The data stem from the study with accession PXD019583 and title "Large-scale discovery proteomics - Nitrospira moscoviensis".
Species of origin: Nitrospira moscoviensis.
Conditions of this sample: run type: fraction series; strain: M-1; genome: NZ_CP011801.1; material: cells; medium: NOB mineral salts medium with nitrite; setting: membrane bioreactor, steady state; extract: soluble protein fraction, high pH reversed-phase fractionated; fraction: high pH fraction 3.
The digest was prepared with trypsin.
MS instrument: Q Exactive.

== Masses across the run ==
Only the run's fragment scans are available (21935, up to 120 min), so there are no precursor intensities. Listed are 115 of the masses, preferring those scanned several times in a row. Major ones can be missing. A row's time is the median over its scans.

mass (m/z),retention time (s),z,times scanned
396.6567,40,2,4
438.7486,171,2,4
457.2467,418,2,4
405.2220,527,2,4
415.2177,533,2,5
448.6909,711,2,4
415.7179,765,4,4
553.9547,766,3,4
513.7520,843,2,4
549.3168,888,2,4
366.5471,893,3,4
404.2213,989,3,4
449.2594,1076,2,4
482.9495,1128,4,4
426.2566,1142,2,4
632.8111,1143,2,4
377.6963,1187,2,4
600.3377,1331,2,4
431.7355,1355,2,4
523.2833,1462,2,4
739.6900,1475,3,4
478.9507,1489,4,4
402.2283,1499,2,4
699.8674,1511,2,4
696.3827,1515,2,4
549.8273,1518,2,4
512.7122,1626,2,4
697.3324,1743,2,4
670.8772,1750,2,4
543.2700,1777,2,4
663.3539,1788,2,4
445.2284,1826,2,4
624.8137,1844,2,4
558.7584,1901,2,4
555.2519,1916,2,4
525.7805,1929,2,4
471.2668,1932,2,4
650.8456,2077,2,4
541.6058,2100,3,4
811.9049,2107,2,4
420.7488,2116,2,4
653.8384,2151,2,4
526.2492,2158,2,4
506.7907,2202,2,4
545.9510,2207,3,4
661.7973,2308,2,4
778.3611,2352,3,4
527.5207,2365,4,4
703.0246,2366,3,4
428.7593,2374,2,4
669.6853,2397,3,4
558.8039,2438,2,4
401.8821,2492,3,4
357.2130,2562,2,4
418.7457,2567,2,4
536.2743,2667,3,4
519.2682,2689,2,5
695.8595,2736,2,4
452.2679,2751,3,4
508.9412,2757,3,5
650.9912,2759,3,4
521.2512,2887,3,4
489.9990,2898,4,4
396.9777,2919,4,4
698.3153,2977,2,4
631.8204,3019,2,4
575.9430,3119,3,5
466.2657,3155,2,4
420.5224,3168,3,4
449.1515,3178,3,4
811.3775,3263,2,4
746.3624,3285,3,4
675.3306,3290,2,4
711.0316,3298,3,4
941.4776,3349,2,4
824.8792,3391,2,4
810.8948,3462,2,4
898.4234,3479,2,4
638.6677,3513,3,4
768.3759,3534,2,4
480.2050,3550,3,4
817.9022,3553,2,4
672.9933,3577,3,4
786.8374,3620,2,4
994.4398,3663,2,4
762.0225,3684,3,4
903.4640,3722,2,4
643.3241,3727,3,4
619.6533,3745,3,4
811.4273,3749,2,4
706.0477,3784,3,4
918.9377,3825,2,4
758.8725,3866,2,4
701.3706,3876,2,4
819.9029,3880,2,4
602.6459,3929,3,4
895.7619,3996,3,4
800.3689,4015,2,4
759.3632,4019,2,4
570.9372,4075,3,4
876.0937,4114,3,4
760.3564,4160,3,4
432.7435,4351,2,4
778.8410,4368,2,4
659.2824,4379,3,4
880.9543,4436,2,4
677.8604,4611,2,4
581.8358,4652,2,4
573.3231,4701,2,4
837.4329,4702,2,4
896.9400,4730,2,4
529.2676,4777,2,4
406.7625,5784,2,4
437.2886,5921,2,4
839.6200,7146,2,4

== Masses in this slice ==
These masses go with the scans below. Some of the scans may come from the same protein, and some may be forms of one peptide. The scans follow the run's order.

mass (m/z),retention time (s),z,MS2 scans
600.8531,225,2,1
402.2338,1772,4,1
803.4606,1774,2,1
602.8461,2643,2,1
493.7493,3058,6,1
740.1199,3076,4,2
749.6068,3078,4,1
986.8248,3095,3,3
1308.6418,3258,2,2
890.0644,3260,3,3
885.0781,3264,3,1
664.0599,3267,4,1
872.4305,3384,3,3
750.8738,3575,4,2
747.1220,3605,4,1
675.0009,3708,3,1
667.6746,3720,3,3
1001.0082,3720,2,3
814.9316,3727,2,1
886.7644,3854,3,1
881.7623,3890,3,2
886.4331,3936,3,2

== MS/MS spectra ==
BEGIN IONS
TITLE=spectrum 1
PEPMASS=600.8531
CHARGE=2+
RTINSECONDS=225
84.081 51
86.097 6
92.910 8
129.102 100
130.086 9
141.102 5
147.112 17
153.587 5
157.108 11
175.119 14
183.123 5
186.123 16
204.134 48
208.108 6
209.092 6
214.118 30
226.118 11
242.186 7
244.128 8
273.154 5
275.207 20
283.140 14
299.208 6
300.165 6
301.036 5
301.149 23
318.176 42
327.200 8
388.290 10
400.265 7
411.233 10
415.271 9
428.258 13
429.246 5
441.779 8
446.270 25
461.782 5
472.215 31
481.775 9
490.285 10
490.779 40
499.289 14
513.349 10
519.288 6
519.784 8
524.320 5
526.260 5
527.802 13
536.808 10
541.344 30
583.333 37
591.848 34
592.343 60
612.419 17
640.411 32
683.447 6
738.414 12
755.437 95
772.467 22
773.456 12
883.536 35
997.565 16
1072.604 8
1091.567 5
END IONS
Peptide: RATVIVDKNGK
Conf.: 99%
Protein: Peroxiredoxin (bcp2, A0A0K2GIB3)
Ions assigned: 84.081 -> imm(K-NH3); 86.097 -> imm(L/I); 129.102 -> y1-H2O; 130.086 -> y1-NH3; 147.112 -> y1; 186.123 -> y2-H2O; 204.134 -> y2; 244.128 -> int. DK; 300.165 -> y3-H2O; 301.149 -> y3-NH3; 318.176 -> y3; 400.265 -> a4; 411.233 -> b4-NH3; 428.258 -> b4; 429.246 -> y4-NH3; 446.270 -> y4; 490.285 -> b9-H2O 2+; 490.779 -> b9-NH3 2+; 499.289 -> b9 2+; 513.349 -> a5; 519.288 -> b10-NH3 2+; 524.320 -> b5-NH3; 527.802 -> b10 2+; 541.344 -> b5; 591.848 -> precursor-H2O 2+; 592.343 -> precursor-NH3 2+; 612.419 -> a6; 640.411 -> b6; 738.414 -> b7-NH3; 755.437 -> b7; 773.456 -> y7; 883.536 -> b8; 997.565 -> b9

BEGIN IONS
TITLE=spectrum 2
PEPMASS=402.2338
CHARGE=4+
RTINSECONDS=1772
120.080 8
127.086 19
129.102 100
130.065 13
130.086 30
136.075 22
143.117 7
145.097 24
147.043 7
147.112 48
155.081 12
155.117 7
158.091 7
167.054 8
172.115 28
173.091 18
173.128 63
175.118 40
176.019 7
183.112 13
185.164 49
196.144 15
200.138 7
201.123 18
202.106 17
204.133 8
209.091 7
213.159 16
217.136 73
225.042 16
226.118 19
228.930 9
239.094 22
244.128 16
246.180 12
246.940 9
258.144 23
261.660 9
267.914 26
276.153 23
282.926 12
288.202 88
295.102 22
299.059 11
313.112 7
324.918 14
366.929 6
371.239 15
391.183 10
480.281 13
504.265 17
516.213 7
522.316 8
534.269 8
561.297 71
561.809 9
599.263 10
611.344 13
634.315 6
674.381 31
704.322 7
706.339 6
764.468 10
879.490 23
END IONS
Peptide: ATVIVDKN[+0.9840]GKVAYVK
Conf.: 98%
Protein: Peroxiredoxin (bcp2, A0A0K2GIB3)
Ions assigned: 129.102 -> y1-H2O; 130.086 -> y1-NH3; 136.075 -> imm(Y); 145.097 -> a2; 147.112 -> y1; 155.081 -> b2-H2O; 173.091 -> b2; 246.180 -> y2; 480.281 -> y4; 561.809 -> y10 2+; 611.344 -> y11 2+; 764.468 -> y7; 879.490 -> y8

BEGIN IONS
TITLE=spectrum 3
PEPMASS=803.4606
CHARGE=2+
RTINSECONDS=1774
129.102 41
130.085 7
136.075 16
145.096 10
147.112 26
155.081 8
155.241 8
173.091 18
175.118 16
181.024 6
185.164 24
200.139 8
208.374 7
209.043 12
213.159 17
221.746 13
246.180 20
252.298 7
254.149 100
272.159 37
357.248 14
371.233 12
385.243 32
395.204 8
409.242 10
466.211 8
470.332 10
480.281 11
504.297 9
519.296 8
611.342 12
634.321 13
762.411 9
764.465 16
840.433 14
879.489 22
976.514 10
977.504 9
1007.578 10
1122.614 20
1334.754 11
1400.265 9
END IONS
The same neutral mass as scan 2, in a different charge state and at about the same time. Recurring here: that scan's b2, y1, y2, y4, y7, y8 and y11 2+.
Peptide: ATVIVDKN[+0.9840]GKVAYVK
Conf.: 99%
Protein: Peroxiredoxin (bcp2, A0A0K2GIB3)
Ions assigned: 129.102 -> y1-H2O; 130.085 -> y1-NH3; 136.075 -> imm(Y); 145.096 -> a2; 147.112 -> y1; 155.081 -> b2-H2O; 173.091 -> b2; 185.164 -> int. VI-CO; 213.159 -> int. VI; 246.180 -> y2; 254.149 -> b3-H2O; 272.159 -> b3; 357.248 -> a4; 385.243 -> b4; 409.242 -> y3; 480.281 -> y4; 504.297 -> y9 2+; 611.342 -> y11 2+; 764.465 -> y7; 879.489 -> y8; 1007.578 -> y9; 1122.614 -> y10; 1334.754 -> y12

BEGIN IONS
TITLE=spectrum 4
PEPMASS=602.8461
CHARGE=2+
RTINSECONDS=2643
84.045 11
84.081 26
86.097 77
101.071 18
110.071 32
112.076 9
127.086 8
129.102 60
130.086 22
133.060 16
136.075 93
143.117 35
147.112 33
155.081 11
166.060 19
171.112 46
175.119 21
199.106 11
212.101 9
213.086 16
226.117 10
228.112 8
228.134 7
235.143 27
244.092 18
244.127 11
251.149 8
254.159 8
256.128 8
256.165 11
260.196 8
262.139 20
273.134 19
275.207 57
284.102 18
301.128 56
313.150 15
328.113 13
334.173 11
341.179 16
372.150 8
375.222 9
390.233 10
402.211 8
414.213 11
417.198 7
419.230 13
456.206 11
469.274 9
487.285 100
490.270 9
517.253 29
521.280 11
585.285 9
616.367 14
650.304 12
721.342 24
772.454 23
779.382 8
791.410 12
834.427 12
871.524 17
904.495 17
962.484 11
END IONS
Peptide: VAYVK[+27.9949]VQEIK
Conf.: 90%
Protein: Peroxiredoxin (bcp2, A0A0K2GIB3)
Ions assigned: 84.045 -> imm(E-H2O); 84.081 -> imm(K-NH3); 86.097 -> imm(L/I); 101.071 -> imm(Q); 129.102 -> y1-H2O; 130.086 -> y1-NH3; 136.075 -> imm(Y); 143.117 -> a2; 147.112 -> y1; 171.112 -> b2; 260.196 -> y2; 334.173 -> b3; 419.230 -> int. YVK[+27.9949]; 521.280 -> b9-NH3 2+; 616.367 -> y5; 772.454 -> y6; 871.524 -> y7

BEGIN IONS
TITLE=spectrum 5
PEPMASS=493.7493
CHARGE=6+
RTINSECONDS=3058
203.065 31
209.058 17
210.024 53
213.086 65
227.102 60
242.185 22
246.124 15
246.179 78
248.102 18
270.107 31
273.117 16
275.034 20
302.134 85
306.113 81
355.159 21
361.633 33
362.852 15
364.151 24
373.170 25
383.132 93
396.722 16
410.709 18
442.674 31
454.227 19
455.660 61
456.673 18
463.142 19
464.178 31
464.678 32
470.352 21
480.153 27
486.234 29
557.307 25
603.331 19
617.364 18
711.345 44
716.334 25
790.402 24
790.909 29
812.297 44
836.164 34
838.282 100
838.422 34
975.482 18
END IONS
Peptide: SDVAPEIKPGDTAPDFTLKDQDQKDVK
Conf.: 90%
Protein: Peroxiredoxin (bcp2, A0A0K2GIB3)
Ions assigned: 203.065 -> b2; 246.179 -> y2; 302.134 -> b3; 355.159 -> b4-H2O; 373.170 -> b4; 617.364 -> y5; 790.402 -> y13 2+; 790.909 -> y13 2+ isotope; 975.482 -> y8

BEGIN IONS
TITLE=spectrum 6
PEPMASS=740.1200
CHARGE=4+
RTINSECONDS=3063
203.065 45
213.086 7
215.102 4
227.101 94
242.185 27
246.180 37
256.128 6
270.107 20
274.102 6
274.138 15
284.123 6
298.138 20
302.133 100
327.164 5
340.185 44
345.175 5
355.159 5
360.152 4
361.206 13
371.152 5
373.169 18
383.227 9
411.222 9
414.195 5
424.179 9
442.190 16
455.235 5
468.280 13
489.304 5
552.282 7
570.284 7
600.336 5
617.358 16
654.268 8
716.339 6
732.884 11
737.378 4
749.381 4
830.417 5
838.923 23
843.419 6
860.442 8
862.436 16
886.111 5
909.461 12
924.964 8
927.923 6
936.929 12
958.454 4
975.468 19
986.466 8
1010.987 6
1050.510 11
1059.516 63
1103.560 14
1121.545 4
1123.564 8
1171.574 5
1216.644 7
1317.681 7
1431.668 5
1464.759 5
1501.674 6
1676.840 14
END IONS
The same neutral mass as scan 5, at another charge and at about the same time. Shared peaks include scan 5's b2, b3, b4, y2, y5 and y8.
Peptide: SDVAPEIKPGDTAPDFTLKDQDQKDVK
Conf.: 99%
Protein: Peroxiredoxin (bcp2, A0A0K2GIB3)
Ions assigned: 203.065 -> b2; 213.086 -> int. PD; 215.102 -> int. DV; 227.101 -> int. PE; 242.185 -> int. IK; 246.180 -> y2; 270.107 -> int. PGD; 274.102 -> int. GDT; 274.138 -> a3; 284.123 -> b3-H2O; 298.138 -> int. APE; 302.133 -> b3; 340.185 -> int. PEI; 345.175 -> a4; 355.159 -> b4-H2O; 360.152 -> int. PDF; 361.206 -> y3; 371.152 -> int. PGDT; 373.169 -> b4; 411.222 -> int. APEI; 442.190 -> int. PGDTA; 468.280 -> int. PEIK; 489.304 -> y4; 552.282 -> y9 2+; 600.336 -> y5-NH3; 617.358 -> y5; 732.884 -> y12 2+; 749.381 -> y20 3+; 830.417 -> y14-NH3 2+; 838.923 -> y14 2+; 843.419 -> y7-NH3; 860.442 -> y7; 862.436 -> y23 3+; 886.111 -> y24 3+; 924.964 -> y16 2+; 975.468 -> y8; 1010.987 -> y18 2+; 1050.510 -> y19-H2O 2+; 1059.516 -> y19 2+; 1103.560 -> y9; 1123.564 -> y20 2+; 1216.644 -> y10; 1317.681 -> y11; 1464.759 -> y12; 1676.840 -> y14

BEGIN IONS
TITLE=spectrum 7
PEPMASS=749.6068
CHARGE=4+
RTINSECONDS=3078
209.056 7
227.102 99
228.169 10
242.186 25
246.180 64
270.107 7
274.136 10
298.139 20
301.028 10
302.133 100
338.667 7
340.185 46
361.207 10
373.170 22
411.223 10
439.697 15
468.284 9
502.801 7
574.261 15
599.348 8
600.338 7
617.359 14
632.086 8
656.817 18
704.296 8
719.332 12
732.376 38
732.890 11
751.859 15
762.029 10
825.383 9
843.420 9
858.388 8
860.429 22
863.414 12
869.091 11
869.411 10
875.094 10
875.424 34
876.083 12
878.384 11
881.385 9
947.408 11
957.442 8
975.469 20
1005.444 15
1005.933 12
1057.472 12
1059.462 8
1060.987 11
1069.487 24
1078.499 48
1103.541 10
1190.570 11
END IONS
Peptide: SDVAPEIKPGDTAPDFTLKDQDQKDVK and a calcium ion in place of two protons (+37.947 Da), position not fixed by the fragments
Conf.: 40%
Protein: Peroxiredoxin (bcp2, A0A0K2GIB3), if the peptide is right
Ions assigned: 228.169 -> y2-H2O; 246.180 -> y2; 270.107 -> int. PGD; 274.136 -> a3; 302.133 -> b3; 361.207 -> y3; 373.170 -> b4; 439.697 -> b8 2+; 599.348 -> y5-H2O; 600.338 -> y5-NH3; 617.359 -> y5; 732.376 -> y6; 732.890 -> y12 2+; 843.420 -> y7-NH3; 875.094 -> y23 3+; 878.384 -> b8; 881.385 -> b17-H2O 2+; 957.442 -> b9-H2O; 975.469 -> y8

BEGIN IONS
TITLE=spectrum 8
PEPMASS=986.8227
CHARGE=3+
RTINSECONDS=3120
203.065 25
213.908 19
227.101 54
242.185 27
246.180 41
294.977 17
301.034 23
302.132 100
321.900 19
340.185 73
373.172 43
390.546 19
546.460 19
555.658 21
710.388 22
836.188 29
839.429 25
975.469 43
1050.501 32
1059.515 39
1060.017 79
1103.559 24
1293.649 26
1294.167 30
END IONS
Peptide: SDVAPEIKPGDTAPDFTLKDQDQKDVK via the M+1 peak
Conf.: 30%
Protein: Peroxiredoxin (bcp2, A0A0K2GIB3), if the peptide is right
Ions assigned: 203.065 -> b2; 227.101 -> int. PE; 242.185 -> int. IK; 246.180 -> y2; 302.132 -> b3; 340.185 -> int. PEI; 373.172 -> b4; 975.469 -> y8; 1050.501 -> y19-H2O 2+; 1059.515 -> y19 2+; 1060.017 -> y19 2+ isotope; 1103.559 -> y9

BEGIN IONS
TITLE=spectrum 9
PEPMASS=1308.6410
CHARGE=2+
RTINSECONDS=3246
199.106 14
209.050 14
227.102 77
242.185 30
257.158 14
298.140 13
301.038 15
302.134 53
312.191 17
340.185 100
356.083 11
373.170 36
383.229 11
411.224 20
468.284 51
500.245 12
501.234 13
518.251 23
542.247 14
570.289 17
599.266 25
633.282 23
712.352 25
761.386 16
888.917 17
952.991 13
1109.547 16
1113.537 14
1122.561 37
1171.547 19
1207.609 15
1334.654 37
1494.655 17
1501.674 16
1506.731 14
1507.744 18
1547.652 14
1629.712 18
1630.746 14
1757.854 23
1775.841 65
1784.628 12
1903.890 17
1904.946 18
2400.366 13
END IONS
Peptide: SDVAPEIKPGDTAPDFTLKDQDQK via the M+1 peak
Conf.: 99%
Protein: Peroxiredoxin (bcp2, A0A0K2GIB3)
Ions assigned: 199.106 -> int. PE-CO; 227.102 -> int. PE; 242.185 -> int. IK; 257.158 -> y2-H2O; 298.140 -> int. APE; 302.134 -> b3; 340.185 -> int. PEI; 373.170 -> b4; 411.224 -> int. APEI; 468.284 -> int. PEIK; 500.245 -> y4-H2O; 501.234 -> y4-NH3; 518.251 -> y4; 599.266 -> b6; 633.282 -> y5; 712.352 -> b7; 761.386 -> y6; 1109.547 -> b11; 1113.537 -> b21 2+; 1122.561 -> y9; 1334.654 -> y11; 1506.731 -> y13; 1507.744 -> y13 isotope; 1757.854 -> y16-H2O; 1775.841 -> y16

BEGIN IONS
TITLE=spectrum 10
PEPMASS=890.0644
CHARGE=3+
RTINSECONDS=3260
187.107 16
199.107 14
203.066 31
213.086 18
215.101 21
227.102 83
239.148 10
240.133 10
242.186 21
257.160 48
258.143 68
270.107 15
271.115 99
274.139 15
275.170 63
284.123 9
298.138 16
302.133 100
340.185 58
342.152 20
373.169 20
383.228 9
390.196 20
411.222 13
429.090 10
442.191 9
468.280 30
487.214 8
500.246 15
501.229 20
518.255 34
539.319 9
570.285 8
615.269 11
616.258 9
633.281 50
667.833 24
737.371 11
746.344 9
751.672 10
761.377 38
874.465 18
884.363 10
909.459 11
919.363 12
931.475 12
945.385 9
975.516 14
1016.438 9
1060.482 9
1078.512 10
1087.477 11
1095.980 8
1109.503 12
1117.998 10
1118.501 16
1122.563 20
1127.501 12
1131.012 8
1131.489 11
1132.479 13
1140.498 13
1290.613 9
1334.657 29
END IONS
Against scan 6, this peptide measures about 289.28 Da lighter. Shared peaks include scan 6's b2, b3 and b4.
Peptide: SDVAPEIKPGDTAPDFTLKDQDQK, carrying an iron(III) ion in place of three protons (+52.911 Da) at an undetermined site
Conf.: 90%
Protein: Peroxiredoxin (bcp2, A0A0K2GIB3)
Ions assigned: 187.107 -> int. DV-CO; 203.066 -> b2; 213.086 -> int. PD; 215.101 -> int. DV; 242.186 -> int. IK; 257.160 -> y2-H2O; 258.143 -> y2-NH3; 270.107 -> int. PGD; 274.139 -> a3; 275.170 -> y2; 284.123 -> b3-H2O; 302.133 -> b3; 373.169 -> b4; 390.196 -> y3; 442.191 -> int. PGDTA; 487.214 -> int. KDQD; 500.246 -> y4-H2O; 501.229 -> y4-NH3; 518.255 -> y4; 615.269 -> y5-H2O; 616.258 -> y5-NH3; 633.281 -> y5; 667.833 -> y11 2+; 761.377 -> y6; 874.465 -> y7; 975.516 -> y8; 1122.563 -> y9; 1131.012 -> b21-H2O 2+; 1131.489 -> b21-NH3 2+; 1334.657 -> y11

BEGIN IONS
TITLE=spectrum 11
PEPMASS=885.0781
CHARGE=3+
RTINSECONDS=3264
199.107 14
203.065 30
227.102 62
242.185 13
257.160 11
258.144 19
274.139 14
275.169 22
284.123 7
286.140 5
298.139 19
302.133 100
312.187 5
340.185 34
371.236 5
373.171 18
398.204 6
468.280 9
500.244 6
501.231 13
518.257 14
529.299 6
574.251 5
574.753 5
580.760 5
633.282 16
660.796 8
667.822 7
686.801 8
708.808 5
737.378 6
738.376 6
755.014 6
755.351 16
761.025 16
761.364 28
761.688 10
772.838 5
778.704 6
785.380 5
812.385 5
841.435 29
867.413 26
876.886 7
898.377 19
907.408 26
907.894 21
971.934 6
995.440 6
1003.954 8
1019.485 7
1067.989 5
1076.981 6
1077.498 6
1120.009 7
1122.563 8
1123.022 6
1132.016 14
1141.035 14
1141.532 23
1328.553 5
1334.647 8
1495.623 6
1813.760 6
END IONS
Compared with scan 10, the neutral mass is about 14.96 Da lighter. Recurring here: scan 10's b4, y2, y4, y5, y6, y9, y11 and y11 2+.
Peptide: SDVAPEIKPGDTAPDFTLKDQDQK with a calcium ion in place of two protons (+37.947 Da) (unlocalised)
Conf.: 90%
Protein: Peroxiredoxin (bcp2, A0A0K2GIB3)
Ions assigned: 199.107 -> int. PE-CO; 203.065 -> b2; 227.102 -> int. PE; 242.185 -> int. IK; 257.160 -> y2-H2O; 258.144 -> y2-NH3; 274.139 -> a3; 275.169 -> y2; 284.123 -> b3-H2O; 286.140 -> int. DVA; 298.139 -> int. APE; 302.133 -> b3; 340.185 -> int. PEI; 373.171 -> b4; 468.280 -> int. PEIK; 500.244 -> y4-H2O; 501.231 -> y4-NH3; 518.257 -> y4; 574.251 -> b11 2+; 574.753 -> b11 2+ isotope; 633.282 -> y5; 667.822 -> y11 2+; 708.808 -> b14 2+; 761.364 -> y6; 898.377 -> y16-H2O 2+; 907.408 -> y16 2+; 1019.485 -> y18-NH3 2+; 1122.563 -> y9; 1132.016 -> y20-H2O 2+; 1141.035 -> y20 2+; 1141.532 -> y20 2+ isotope; 1334.647 -> y11; 1813.760 -> y16

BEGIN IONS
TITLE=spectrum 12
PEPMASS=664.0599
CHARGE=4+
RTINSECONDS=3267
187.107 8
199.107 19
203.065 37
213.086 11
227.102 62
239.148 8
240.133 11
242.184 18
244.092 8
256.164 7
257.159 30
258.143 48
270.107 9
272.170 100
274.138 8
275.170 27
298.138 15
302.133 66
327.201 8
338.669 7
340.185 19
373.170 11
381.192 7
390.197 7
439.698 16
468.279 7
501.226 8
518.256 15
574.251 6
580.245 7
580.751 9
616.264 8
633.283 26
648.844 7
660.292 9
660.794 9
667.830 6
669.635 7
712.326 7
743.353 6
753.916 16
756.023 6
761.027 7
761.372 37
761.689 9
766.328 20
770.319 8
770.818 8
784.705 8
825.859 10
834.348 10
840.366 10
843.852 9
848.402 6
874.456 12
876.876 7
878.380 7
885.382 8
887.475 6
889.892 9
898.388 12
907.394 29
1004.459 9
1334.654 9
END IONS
The same neutral mass as scan 11, in a different charge state and at about the same time. A modification may sit on another residue here, which would move the fragments between the two sites. Shared peaks include that scan's b4, b11 2+, y2, y4, y5, y6, y11 and y11 2+.
Peptide: SDVAPEIKPGDTAPDFTLKDQDQK plus a calcium ion in place of two protons (+37.947 Da), site not determined
Conf.: 90%
Protein: Peroxiredoxin (bcp2, A0A0K2GIB3)
Ions assigned: 203.065 -> b2; 213.086 -> int. PD; 242.184 -> int. IK; 244.092 -> int. DQ; 257.159 -> y2-H2O; 258.143 -> y2-NH3; 270.107 -> int. PGD; 274.138 -> a3; 275.170 -> y2; 302.133 -> b3; 373.170 -> b4; 381.192 -> y6 2+; 390.197 -> y3; 439.698 -> b8 2+; 501.226 -> y4-NH3; 518.256 -> y4; 574.251 -> b11 2+; 633.283 -> y5; 660.292 -> b13 2+; 660.794 -> b13 2+ isotope; 667.830 -> y11 2+; 761.027 -> y20 3+; 761.372 -> y6; 766.328 -> b15 2+; 784.705 -> y21 3+; 874.456 -> y7; 878.380 -> b8; 1334.654 -> y11

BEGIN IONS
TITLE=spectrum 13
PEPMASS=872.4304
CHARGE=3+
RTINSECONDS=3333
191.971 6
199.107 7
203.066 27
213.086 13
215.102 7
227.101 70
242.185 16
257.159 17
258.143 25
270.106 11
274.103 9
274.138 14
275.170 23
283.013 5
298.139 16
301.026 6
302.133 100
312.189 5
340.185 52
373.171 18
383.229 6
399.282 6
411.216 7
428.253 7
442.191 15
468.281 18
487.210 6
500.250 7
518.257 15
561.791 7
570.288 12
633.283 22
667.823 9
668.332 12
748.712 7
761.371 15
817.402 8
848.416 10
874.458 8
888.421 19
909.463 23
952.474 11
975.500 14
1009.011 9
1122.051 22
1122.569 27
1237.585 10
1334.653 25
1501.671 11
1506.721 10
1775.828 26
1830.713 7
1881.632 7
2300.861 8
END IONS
Relative to scan 12, this peptide measures about 37.94 Da lighter. The peaks in common include that scan's b4, y2, y4, y5, y6, y7, y11 and y11 2+.
Peptide: SDVAPEIKPGDTAPDFTLKDQDQK
Conf.: 99%
Protein: Peroxiredoxin (bcp2, A0A0K2GIB3)
Ions assigned: 199.107 -> int. PE-CO; 203.066 -> b2; 213.086 -> int. PD; 215.102 -> int. DV; 227.101 -> int. PE; 242.185 -> int. IK; 257.159 -> y2-H2O; 258.143 -> y2-NH3; 270.106 -> int. PGD; 274.103 -> int. GDT; 274.138 -> a3; 275.170 -> y2; 298.139 -> int. APE; 302.133 -> b3; 340.185 -> int. PEI; 373.171 -> b4; 442.191 -> int. PGDTA; 468.281 -> int. PEIK; 487.210 -> int. KDQD; 500.250 -> y4-H2O; 518.257 -> y4; 561.791 -> y9 2+; 633.283 -> y5; 667.823 -> y11 2+; 761.371 -> y6; 874.458 -> y7; 888.421 -> y16 2+; 952.474 -> y17 2+; 975.500 -> y8; 1009.011 -> y18 2+; 1122.051 -> y20 2+; 1122.569 -> y9; 1237.585 -> y10; 1334.653 -> y11; 1506.721 -> y13; 1775.828 -> y16

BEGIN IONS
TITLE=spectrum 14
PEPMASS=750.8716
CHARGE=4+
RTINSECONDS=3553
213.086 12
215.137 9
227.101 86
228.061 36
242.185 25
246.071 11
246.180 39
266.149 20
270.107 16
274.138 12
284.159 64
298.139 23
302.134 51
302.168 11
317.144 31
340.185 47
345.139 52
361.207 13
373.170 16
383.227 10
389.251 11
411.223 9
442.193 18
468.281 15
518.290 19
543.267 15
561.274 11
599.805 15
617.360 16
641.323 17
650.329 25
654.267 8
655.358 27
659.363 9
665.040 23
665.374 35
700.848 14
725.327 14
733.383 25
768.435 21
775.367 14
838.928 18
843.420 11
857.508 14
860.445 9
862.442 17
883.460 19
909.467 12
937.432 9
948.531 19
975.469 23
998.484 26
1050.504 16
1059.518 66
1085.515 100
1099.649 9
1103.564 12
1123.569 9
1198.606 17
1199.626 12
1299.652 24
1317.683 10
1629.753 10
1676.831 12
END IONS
Relative to scan 5, the neutral mass is about 43.01 Da heavier. The peaks in common include scan 5's y2, y5 and y8. Shifted by that mass: scan 5's b2 to 246.071, b3 to 345.139.
Peptide: [+43.0058]-SDVAPEIKPGDTAPDFTLKDQDQKDVK
Conf.: 80%
Protein: Peroxiredoxin (bcp2, A0A0K2GIB3), if the peptide is right
Ions assigned: 228.061 -> b2-H2O; 246.071 -> b2; 246.180 -> y2; 270.107 -> int. PGD; 298.139 -> int. APE; 317.144 -> a3; 340.185 -> int. PEI; 345.139 -> b3; 361.207 -> y3; 411.223 -> int. APEI; 442.193 -> int. PGDTA; 468.281 -> int. PEIK; 617.360 -> y5; 838.928 -> y14 2+; 843.420 -> y7-NH3; 860.445 -> y7; 862.442 -> y23 3+; 883.460 -> b8; 975.469 -> y8; 1050.504 -> y19-H2O 2+; 1059.518 -> y19 2+; 1103.564 -> y9; 1123.569 -> y20 2+; 1199.626 -> y10-NH3; 1317.683 -> y11; 1676.831 -> y14

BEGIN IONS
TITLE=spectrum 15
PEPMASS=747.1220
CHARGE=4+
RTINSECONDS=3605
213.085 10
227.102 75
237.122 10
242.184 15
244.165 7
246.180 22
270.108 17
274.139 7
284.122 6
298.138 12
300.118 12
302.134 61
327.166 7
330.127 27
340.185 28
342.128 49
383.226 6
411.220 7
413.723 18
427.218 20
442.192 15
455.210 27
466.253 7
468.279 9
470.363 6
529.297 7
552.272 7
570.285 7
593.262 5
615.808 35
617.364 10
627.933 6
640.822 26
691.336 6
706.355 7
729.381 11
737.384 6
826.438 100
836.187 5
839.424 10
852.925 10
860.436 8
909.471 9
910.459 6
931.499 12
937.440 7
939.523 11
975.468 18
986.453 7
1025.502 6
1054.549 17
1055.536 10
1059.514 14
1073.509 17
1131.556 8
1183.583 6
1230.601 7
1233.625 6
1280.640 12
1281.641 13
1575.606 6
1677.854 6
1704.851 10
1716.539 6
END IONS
Peptide: SDVAPEIKPGDTAPDFTLK[+27.9949]DQDQKDVK
Conf.: 35%
Protein: Peroxiredoxin (bcp2, A0A0K2GIB3), if the peptide is right
Ions assigned: 246.180 -> y2; 270.108 -> int. PGD; 274.139 -> a3; 284.122 -> b3-H2O; 298.138 -> int. APE; 302.134 -> b3; 340.185 -> int. PEI; 411.220 -> int. APEI; 442.192 -> int. PGDTA; 468.279 -> int. PEIK; 617.364 -> y5; 839.424 -> y22 3+; 852.925 -> y14 2+; 860.436 -> y7; 975.468 -> y8; 1073.509 -> y19 2+; 1131.556 -> y9; 1281.641 -> b13; 1704.851 -> y14

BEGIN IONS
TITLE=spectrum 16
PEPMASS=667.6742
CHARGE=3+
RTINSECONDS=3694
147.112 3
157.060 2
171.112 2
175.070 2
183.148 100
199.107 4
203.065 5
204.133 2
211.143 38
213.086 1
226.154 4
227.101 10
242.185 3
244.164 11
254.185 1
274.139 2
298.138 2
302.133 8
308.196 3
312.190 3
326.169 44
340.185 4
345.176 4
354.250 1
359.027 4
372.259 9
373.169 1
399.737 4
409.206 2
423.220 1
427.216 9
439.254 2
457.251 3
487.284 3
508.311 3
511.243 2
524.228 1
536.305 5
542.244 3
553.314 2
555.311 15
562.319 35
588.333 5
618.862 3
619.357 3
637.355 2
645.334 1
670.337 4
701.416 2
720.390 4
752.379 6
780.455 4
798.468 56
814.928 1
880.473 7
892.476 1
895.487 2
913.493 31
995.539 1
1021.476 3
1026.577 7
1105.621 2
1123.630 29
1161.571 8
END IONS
Against scan 13, this peptide measures about 614.27 Da lighter. The peaks in common include scan 13's b2, b3 and b4. Shifted by that mass, divided by the ion's charge: scan 13's y9 to 508.311 (y4 here), y11 to 720.390 (y6 here), y16 to 1161.571 (y11 here), y17 2+ to 645.334 (y12 2+ here), y20 2+ to 814.928 (y15 2+ here).
Peptide: SDVAPEIKPGDTAPDFTLK
Conf.: 90%
Protein: Peroxiredoxin (bcp2, A0A0K2GIB3)
Ions assigned: 147.112 -> y1; 175.070 -> a2; 203.065 -> b2; 242.185 -> y2-H2O; 274.139 -> a3; 302.133 -> b3; 345.176 -> a4; 373.169 -> b4; 508.311 -> y4; 645.334 -> y12 2+; 720.390 -> y6; 814.928 -> y15 2+; 892.476 -> y8; 1161.571 -> y11

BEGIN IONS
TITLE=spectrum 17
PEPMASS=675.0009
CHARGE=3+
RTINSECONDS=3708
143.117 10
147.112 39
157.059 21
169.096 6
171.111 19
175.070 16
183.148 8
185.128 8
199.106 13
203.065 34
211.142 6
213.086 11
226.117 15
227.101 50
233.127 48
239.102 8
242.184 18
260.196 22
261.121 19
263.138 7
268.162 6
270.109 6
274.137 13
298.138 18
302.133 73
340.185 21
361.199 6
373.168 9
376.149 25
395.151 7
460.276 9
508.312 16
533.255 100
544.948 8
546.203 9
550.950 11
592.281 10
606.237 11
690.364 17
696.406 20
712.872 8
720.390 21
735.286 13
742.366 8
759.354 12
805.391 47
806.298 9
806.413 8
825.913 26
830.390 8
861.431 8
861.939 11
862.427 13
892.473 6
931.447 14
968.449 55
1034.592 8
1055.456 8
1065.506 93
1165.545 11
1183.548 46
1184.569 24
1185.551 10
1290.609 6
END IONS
Compared with scan 16, the neutral mass is about 21.98 Da heavier. Shared peaks include scan 16's b2, b3, b4, y1, y4, y6 and y8. Moved by the same mass, divided by the ion's charge: that scan's y11 to 1183.548, y15 2+ to 825.913.
Peptide: SDVAPEIKPGDTAPDFTLK with a sodium ion in place of a proton (+21.982 Da); the site is not settled
Conf.: 90%
Protein: Peroxiredoxin (bcp2, A0A0K2GIB3)
Ions assigned: 147.112 -> y1; 175.070 -> a2; 203.065 -> b2; 242.184 -> y2-H2O; 260.196 -> y2; 268.162 -> int. VAP; 274.137 -> a3; 298.138 -> int. APE; 302.133 -> b3; 340.185 -> int. PEI; 373.168 -> b4; 508.312 -> y4; 592.281 -> y11 2+; 712.872 -> y13 2+; 720.390 -> y6; 825.913 -> y15 2+; 861.431 -> y16 2+; 861.939 -> y16 2+ isotope; 892.473 -> y8; 1165.545 -> y11-H2O; 1183.548 -> y11

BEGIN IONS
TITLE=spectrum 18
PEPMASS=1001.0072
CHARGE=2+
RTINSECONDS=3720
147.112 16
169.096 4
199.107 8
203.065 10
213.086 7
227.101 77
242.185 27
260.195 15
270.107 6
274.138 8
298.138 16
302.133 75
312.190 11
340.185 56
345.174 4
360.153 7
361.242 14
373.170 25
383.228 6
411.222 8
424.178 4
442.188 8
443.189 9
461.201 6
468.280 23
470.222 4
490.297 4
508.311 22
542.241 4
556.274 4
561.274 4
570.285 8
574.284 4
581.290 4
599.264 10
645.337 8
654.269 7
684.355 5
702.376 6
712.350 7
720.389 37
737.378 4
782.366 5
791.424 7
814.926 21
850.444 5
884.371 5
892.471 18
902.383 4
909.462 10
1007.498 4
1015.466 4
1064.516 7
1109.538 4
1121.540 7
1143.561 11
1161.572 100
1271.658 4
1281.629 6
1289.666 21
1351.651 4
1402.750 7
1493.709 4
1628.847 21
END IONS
The same neutral mass as scan 16, in a different charge state and at about the same time. The peaks in common include scan 16's b4, y1, y4, y6, y8, y11, y12 2+ and y15 2+.
Peptide: SDVAPEIKPGDTAPDFTLK
Conf.: 99%
Protein: Peroxiredoxin (bcp2, A0A0K2GIB3)
Ions assigned: 147.112 -> y1; 169.096 -> int. AP; 199.107 -> int. PE-CO; 203.065 -> b2; 213.086 -> int. PD; 227.101 -> int. PE; 242.185 -> y2-H2O; 260.195 -> y2; 270.107 -> int. PGD; 274.138 -> a3; 298.138 -> int. APE; 302.133 -> b3; 340.185 -> int. PEI; 345.174 -> a4; 360.153 -> int. PDF; 361.242 -> y3; 373.170 -> b4; 411.222 -> int. APEI; 442.188 -> int. PGDTA; 461.201 -> int. PDFT; 468.280 -> int. PEIK; 470.222 -> b5; 490.297 -> y4-H2O; 508.311 -> y4; 574.284 -> int. PDFTL; 581.290 -> y11 2+; 599.264 -> b6; 645.337 -> y12 2+; 684.355 -> a7; 702.376 -> y6-H2O; 712.350 -> b7; 720.389 -> y6; 791.424 -> y7; 814.926 -> y15 2+; 850.444 -> y16 2+; 892.471 -> y8; 1007.498 -> y9; 1064.516 -> y10; 1109.538 -> b11; 1143.561 -> y11-H2O; 1161.572 -> y11; 1271.658 -> y12-H2O; 1281.629 -> b13; 1289.666 -> y12; 1402.750 -> y13; 1493.709 -> b15; 1628.847 -> y15

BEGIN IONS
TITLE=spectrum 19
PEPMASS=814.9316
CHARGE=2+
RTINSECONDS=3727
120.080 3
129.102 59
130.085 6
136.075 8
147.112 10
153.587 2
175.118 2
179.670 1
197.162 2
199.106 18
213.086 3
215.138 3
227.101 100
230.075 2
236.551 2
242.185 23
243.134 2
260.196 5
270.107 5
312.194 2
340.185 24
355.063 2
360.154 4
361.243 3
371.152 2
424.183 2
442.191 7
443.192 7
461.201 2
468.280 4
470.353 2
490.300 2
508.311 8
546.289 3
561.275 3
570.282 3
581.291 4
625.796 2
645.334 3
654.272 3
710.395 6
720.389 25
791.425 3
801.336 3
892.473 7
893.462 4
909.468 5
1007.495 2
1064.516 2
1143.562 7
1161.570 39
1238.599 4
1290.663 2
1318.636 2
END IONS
Compared with scan 18, this peptide measures about 372.15 Da lighter. The peaks in common include scan 18's y6, y7, y8, y9, y10, y11, y11 2+ and y12 2+. Moved by the same mass: scan 18's b13 to 909.468 (b9 here).
Peptide: PEIKPGDTAPDFTLK
Conf.: 90%
Protein: Peroxiredoxin (bcp2, A0A0K2GIB3)
Ions assigned: 120.080 -> imm(F); 129.102 -> y1-H2O; 130.085 -> y1-NH3; 147.112 -> y1; 199.106 -> a2; 213.086 -> int. PD; 215.138 -> int. TL; 227.101 -> b2; 242.185 -> y2-H2O; 243.134 -> int. EI; 260.196 -> y2; 270.107 -> int. PGD; 312.194 -> a3; 340.185 -> b3; 360.154 -> int. PDF; 361.243 -> y3; 371.152 -> int. PGDT; 442.191 -> int. PGDTA; 461.201 -> int. PDFT; 468.280 -> b4; 490.300 -> y4-H2O; 508.311 -> y4; 561.275 -> b11 2+; 581.291 -> y11 2+; 625.796 -> b12-H2O 2+; 645.334 -> y12 2+; 720.389 -> y6; 791.425 -> y7; 892.473 -> y8; 909.468 -> b9; 1007.495 -> y9; 1064.516 -> y10; 1143.562 -> y11-H2O; 1161.570 -> y11

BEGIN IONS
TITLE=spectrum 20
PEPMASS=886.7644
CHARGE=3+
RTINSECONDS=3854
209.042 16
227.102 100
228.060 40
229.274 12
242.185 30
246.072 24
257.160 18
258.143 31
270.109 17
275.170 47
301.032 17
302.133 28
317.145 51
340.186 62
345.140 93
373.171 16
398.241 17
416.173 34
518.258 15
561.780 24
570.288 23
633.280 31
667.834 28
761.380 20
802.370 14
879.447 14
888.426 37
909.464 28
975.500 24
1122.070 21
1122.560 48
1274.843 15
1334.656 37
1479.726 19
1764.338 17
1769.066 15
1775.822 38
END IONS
Peptide: [+43.0058]-SDVAPEIKPGDTAPDFTLKDQDQK
Conf.: 40%
Protein: Peroxiredoxin (bcp2, A0A0K2GIB3), if the peptide is right
Ions assigned: 227.102 -> int. PE; 228.060 -> b2-H2O; 242.185 -> int. IK; 246.072 -> b2; 257.160 -> y2-H2O; 258.143 -> y2-NH3; 270.109 -> int. PGD; 275.170 -> y2; 317.145 -> y5 2+; 340.186 -> int. PEI; 345.140 -> b3; 373.171 -> y3-NH3; 416.173 -> b4; 518.258 -> y4; 633.280 -> y5; 667.834 -> y11 2+; 761.380 -> y6; 802.370 -> y14-H2O 2+; 888.426 -> y16 2+; 975.500 -> y8; 1122.070 -> y20 2+; 1122.560 -> y9; 1334.656 -> y11; 1775.822 -> y16

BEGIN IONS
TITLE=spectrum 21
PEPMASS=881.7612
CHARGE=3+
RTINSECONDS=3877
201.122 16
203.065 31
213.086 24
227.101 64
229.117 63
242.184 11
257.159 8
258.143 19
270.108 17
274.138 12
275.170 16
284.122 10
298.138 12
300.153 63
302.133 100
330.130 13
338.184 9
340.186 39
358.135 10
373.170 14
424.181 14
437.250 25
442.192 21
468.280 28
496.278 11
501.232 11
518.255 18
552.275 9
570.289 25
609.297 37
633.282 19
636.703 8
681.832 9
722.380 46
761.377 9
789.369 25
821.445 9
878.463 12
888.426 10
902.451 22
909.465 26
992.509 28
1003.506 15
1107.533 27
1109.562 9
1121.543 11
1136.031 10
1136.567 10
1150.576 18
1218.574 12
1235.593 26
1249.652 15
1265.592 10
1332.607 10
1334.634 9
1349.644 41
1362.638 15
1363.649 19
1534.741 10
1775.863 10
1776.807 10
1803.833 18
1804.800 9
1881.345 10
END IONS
Against scan 13, this peptide measures about 27.99 Da heavier. The peaks in common include scan 13's b2, b3, b4, y2, y4 and y5. Moved by the same mass: that scan's y6 to 789.369, y7 to 902.451, y8 to 1003.506, y9 to 1150.576, y10 to 1265.592.
Peptide: SDVAPEIKPGDTAPDFTLK[+27.9949]DQDQK
Conf.: 85%
Protein: Peroxiredoxin (bcp2, A0A0K2GIB3)
Ions assigned: 203.065 -> b2; 257.159 -> y2-H2O; 258.143 -> y2-NH3; 270.108 -> int. PGD; 274.138 -> a3; 275.170 -> y2; 284.122 -> b3-H2O; 298.138 -> int. APE; 302.133 -> b3; 340.186 -> int. PEI; 373.170 -> b4; 442.192 -> int. PGDTA; 468.280 -> int. PEIK; 501.232 -> y4-NH3; 518.255 -> y4; 633.282 -> y5; 681.832 -> y11 2+; 789.369 -> y6; 902.451 -> y7; 1003.506 -> y8; 1109.562 -> b11; 1150.576 -> y9; 1265.592 -> y10; 1362.638 -> y11; 1363.649 -> y11 isotope; 1534.741 -> y13; 1803.833 -> y16

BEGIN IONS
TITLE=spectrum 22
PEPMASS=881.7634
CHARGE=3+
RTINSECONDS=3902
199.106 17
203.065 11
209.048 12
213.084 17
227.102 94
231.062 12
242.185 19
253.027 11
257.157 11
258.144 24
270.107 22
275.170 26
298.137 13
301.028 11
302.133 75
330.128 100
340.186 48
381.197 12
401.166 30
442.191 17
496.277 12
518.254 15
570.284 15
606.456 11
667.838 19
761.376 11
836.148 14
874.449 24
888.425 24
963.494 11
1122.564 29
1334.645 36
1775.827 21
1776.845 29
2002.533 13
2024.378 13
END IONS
Peptide: [+27.9949]-SDVAPEIKPGDTAPDFTLKDQDQK
Conf.: 35%
Protein: Peroxiredoxin (bcp2, A0A0K2GIB3), if the peptide is right
Ions assigned: 199.106 -> int. PE-CO; 203.065 -> a2; 213.084 -> int. PD; 227.102 -> int. PE; 231.062 -> b2; 242.185 -> int. IK; 257.157 -> y2-H2O; 258.144 -> y2-NH3; 270.107 -> int. PGD; 275.170 -> y2; 298.137 -> int. APE; 302.133 -> a3; 330.128 -> b3; 340.186 -> int. PEI; 381.197 -> y6 2+; 401.166 -> b4; 442.191 -> int. PGDTA; 518.254 -> y4; 667.838 -> y11 2+; 761.376 -> y6; 874.449 -> y7; 888.425 -> y16 2+; 1122.564 -> y9; 1334.645 -> y11; 1775.827 -> y16; 1776.845 -> y16 isotope

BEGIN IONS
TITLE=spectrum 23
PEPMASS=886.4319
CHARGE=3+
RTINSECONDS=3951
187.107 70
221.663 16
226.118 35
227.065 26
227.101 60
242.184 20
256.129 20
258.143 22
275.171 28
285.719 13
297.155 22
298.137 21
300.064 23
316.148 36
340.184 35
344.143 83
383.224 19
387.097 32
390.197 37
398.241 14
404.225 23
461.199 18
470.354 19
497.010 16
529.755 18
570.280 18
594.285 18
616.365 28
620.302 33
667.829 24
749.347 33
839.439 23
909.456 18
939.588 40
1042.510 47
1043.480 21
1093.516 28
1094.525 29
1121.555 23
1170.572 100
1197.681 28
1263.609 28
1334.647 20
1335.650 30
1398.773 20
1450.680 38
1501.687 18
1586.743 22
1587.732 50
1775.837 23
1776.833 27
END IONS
Compared with scan 13, this peptide measures about 42.00 Da heavier. The peaks in common include that scan's y2, y11, y11 2+ and y16. Shifted by that mass: scan 13's b3 to 344.143.
Peptide: [+42.0106]-SDVAPEIKPGDTAPDFTLKDQDQK
Conf.: 60%
Protein: Peroxiredoxin (bcp2, A0A0K2GIB3), if the peptide is right
Ions assigned: 227.065 -> b2-H2O; 258.143 -> y2-NH3; 275.171 -> y2; 316.148 -> a3; 344.143 -> b3; 390.197 -> y3; 667.829 -> y11 2+; 1334.647 -> y11; 1335.650 -> y11 isotope; 1775.837 -> y16; 1776.833 -> y16 isotope

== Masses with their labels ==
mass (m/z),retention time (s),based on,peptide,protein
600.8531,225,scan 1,RATVIVDKNGK,bcp2
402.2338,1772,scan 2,ATVIVDKN[+0.9840]GKVAYVK,bcp2
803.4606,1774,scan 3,ATVIVDKN[+0.9840]GKVAYVK,bcp2
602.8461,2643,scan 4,VAYVK[+27.9949]VQEIK,bcp2
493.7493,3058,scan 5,SDVAPEIKPGDTAPDFTLKDQDQKDVK,bcp2
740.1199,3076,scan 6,SDVAPEIKPGDTAPDFTLKDQDQKDVK,bcp2
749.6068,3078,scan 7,"SDVAPEIKPGDTAPDFTLKDQDQKDVK, carrying a calcium ion in place of two protons (+37.947 Da) at an undetermined site (only a guess)","bcp2, if the peptide is right"
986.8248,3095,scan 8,SDVAPEIKPGDTAPDFTLKDQDQKDVK via the M+1 peak (only a guess),"bcp2, if the peptide is right"
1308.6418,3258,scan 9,SDVAPEIKPGDTAPDFTLKDQDQK via the M+1 peak,bcp2
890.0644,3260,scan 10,"SDVAPEIKPGDTAPDFTLKDQDQK, carrying an iron(III) ion in place of three protons (+52.911 Da) at an undetermined site",bcp2
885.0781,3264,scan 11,SDVAPEIKPGDTAPDFTLKDQDQK with a calcium ion in place of two protons (+37.947 Da) (unlocalised),bcp2
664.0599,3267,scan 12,SDVAPEIKPGDTAPDFTLKDQDQK with a calcium ion in place of two protons (+37.947 Da) (unlocalised),bcp2
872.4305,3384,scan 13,SDVAPEIKPGDTAPDFTLKDQDQK,bcp2
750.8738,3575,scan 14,[+43.0058]-SDVAPEIKPGDTAPDFTLKDQDQKDVK (uncertain),"bcp2, if the peptide is right"
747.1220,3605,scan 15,SDVAPEIKPGDTAPDFTLK[+27.9949]DQDQKDVK (only a guess),"bcp2, if the peptide is right"
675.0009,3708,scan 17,"SDVAPEIKPGDTAPDFTLK plus a sodium ion in place of a proton (+21.982 Da), site not determined",bcp2
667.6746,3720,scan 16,SDVAPEIKPGDTAPDFTLK,bcp2
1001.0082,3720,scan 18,SDVAPEIKPGDTAPDFTLK,bcp2
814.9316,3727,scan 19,PEIKPGDTAPDFTLK,bcp2
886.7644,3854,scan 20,[+43.0058]-SDVAPEIKPGDTAPDFTLKDQDQK (only a guess),"bcp2, if the peptide is right"
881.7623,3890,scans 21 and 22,SDVAPEIKPGDTAPDFTLK[+27.9949]DQDQK,bcp2
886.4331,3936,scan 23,[+42.0106]-SDVAPEIKPGDTAPDFTLKDQDQK (uncertain),"bcp2, if the peptide is right"

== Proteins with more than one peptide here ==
- Scans 1, 2, 3, 4, 5, 6, 9, 10, 11, 12, 13, 16, 17, 18, 19 and 21: 7 peptides of Peroxiredoxin (bcp2, A0A0K2GIB3). These scans cover residues 2-28 and 120-140 of its 156 residues. Scans 7, 8, 14, 15, 20, 22 and 23 may belong here too.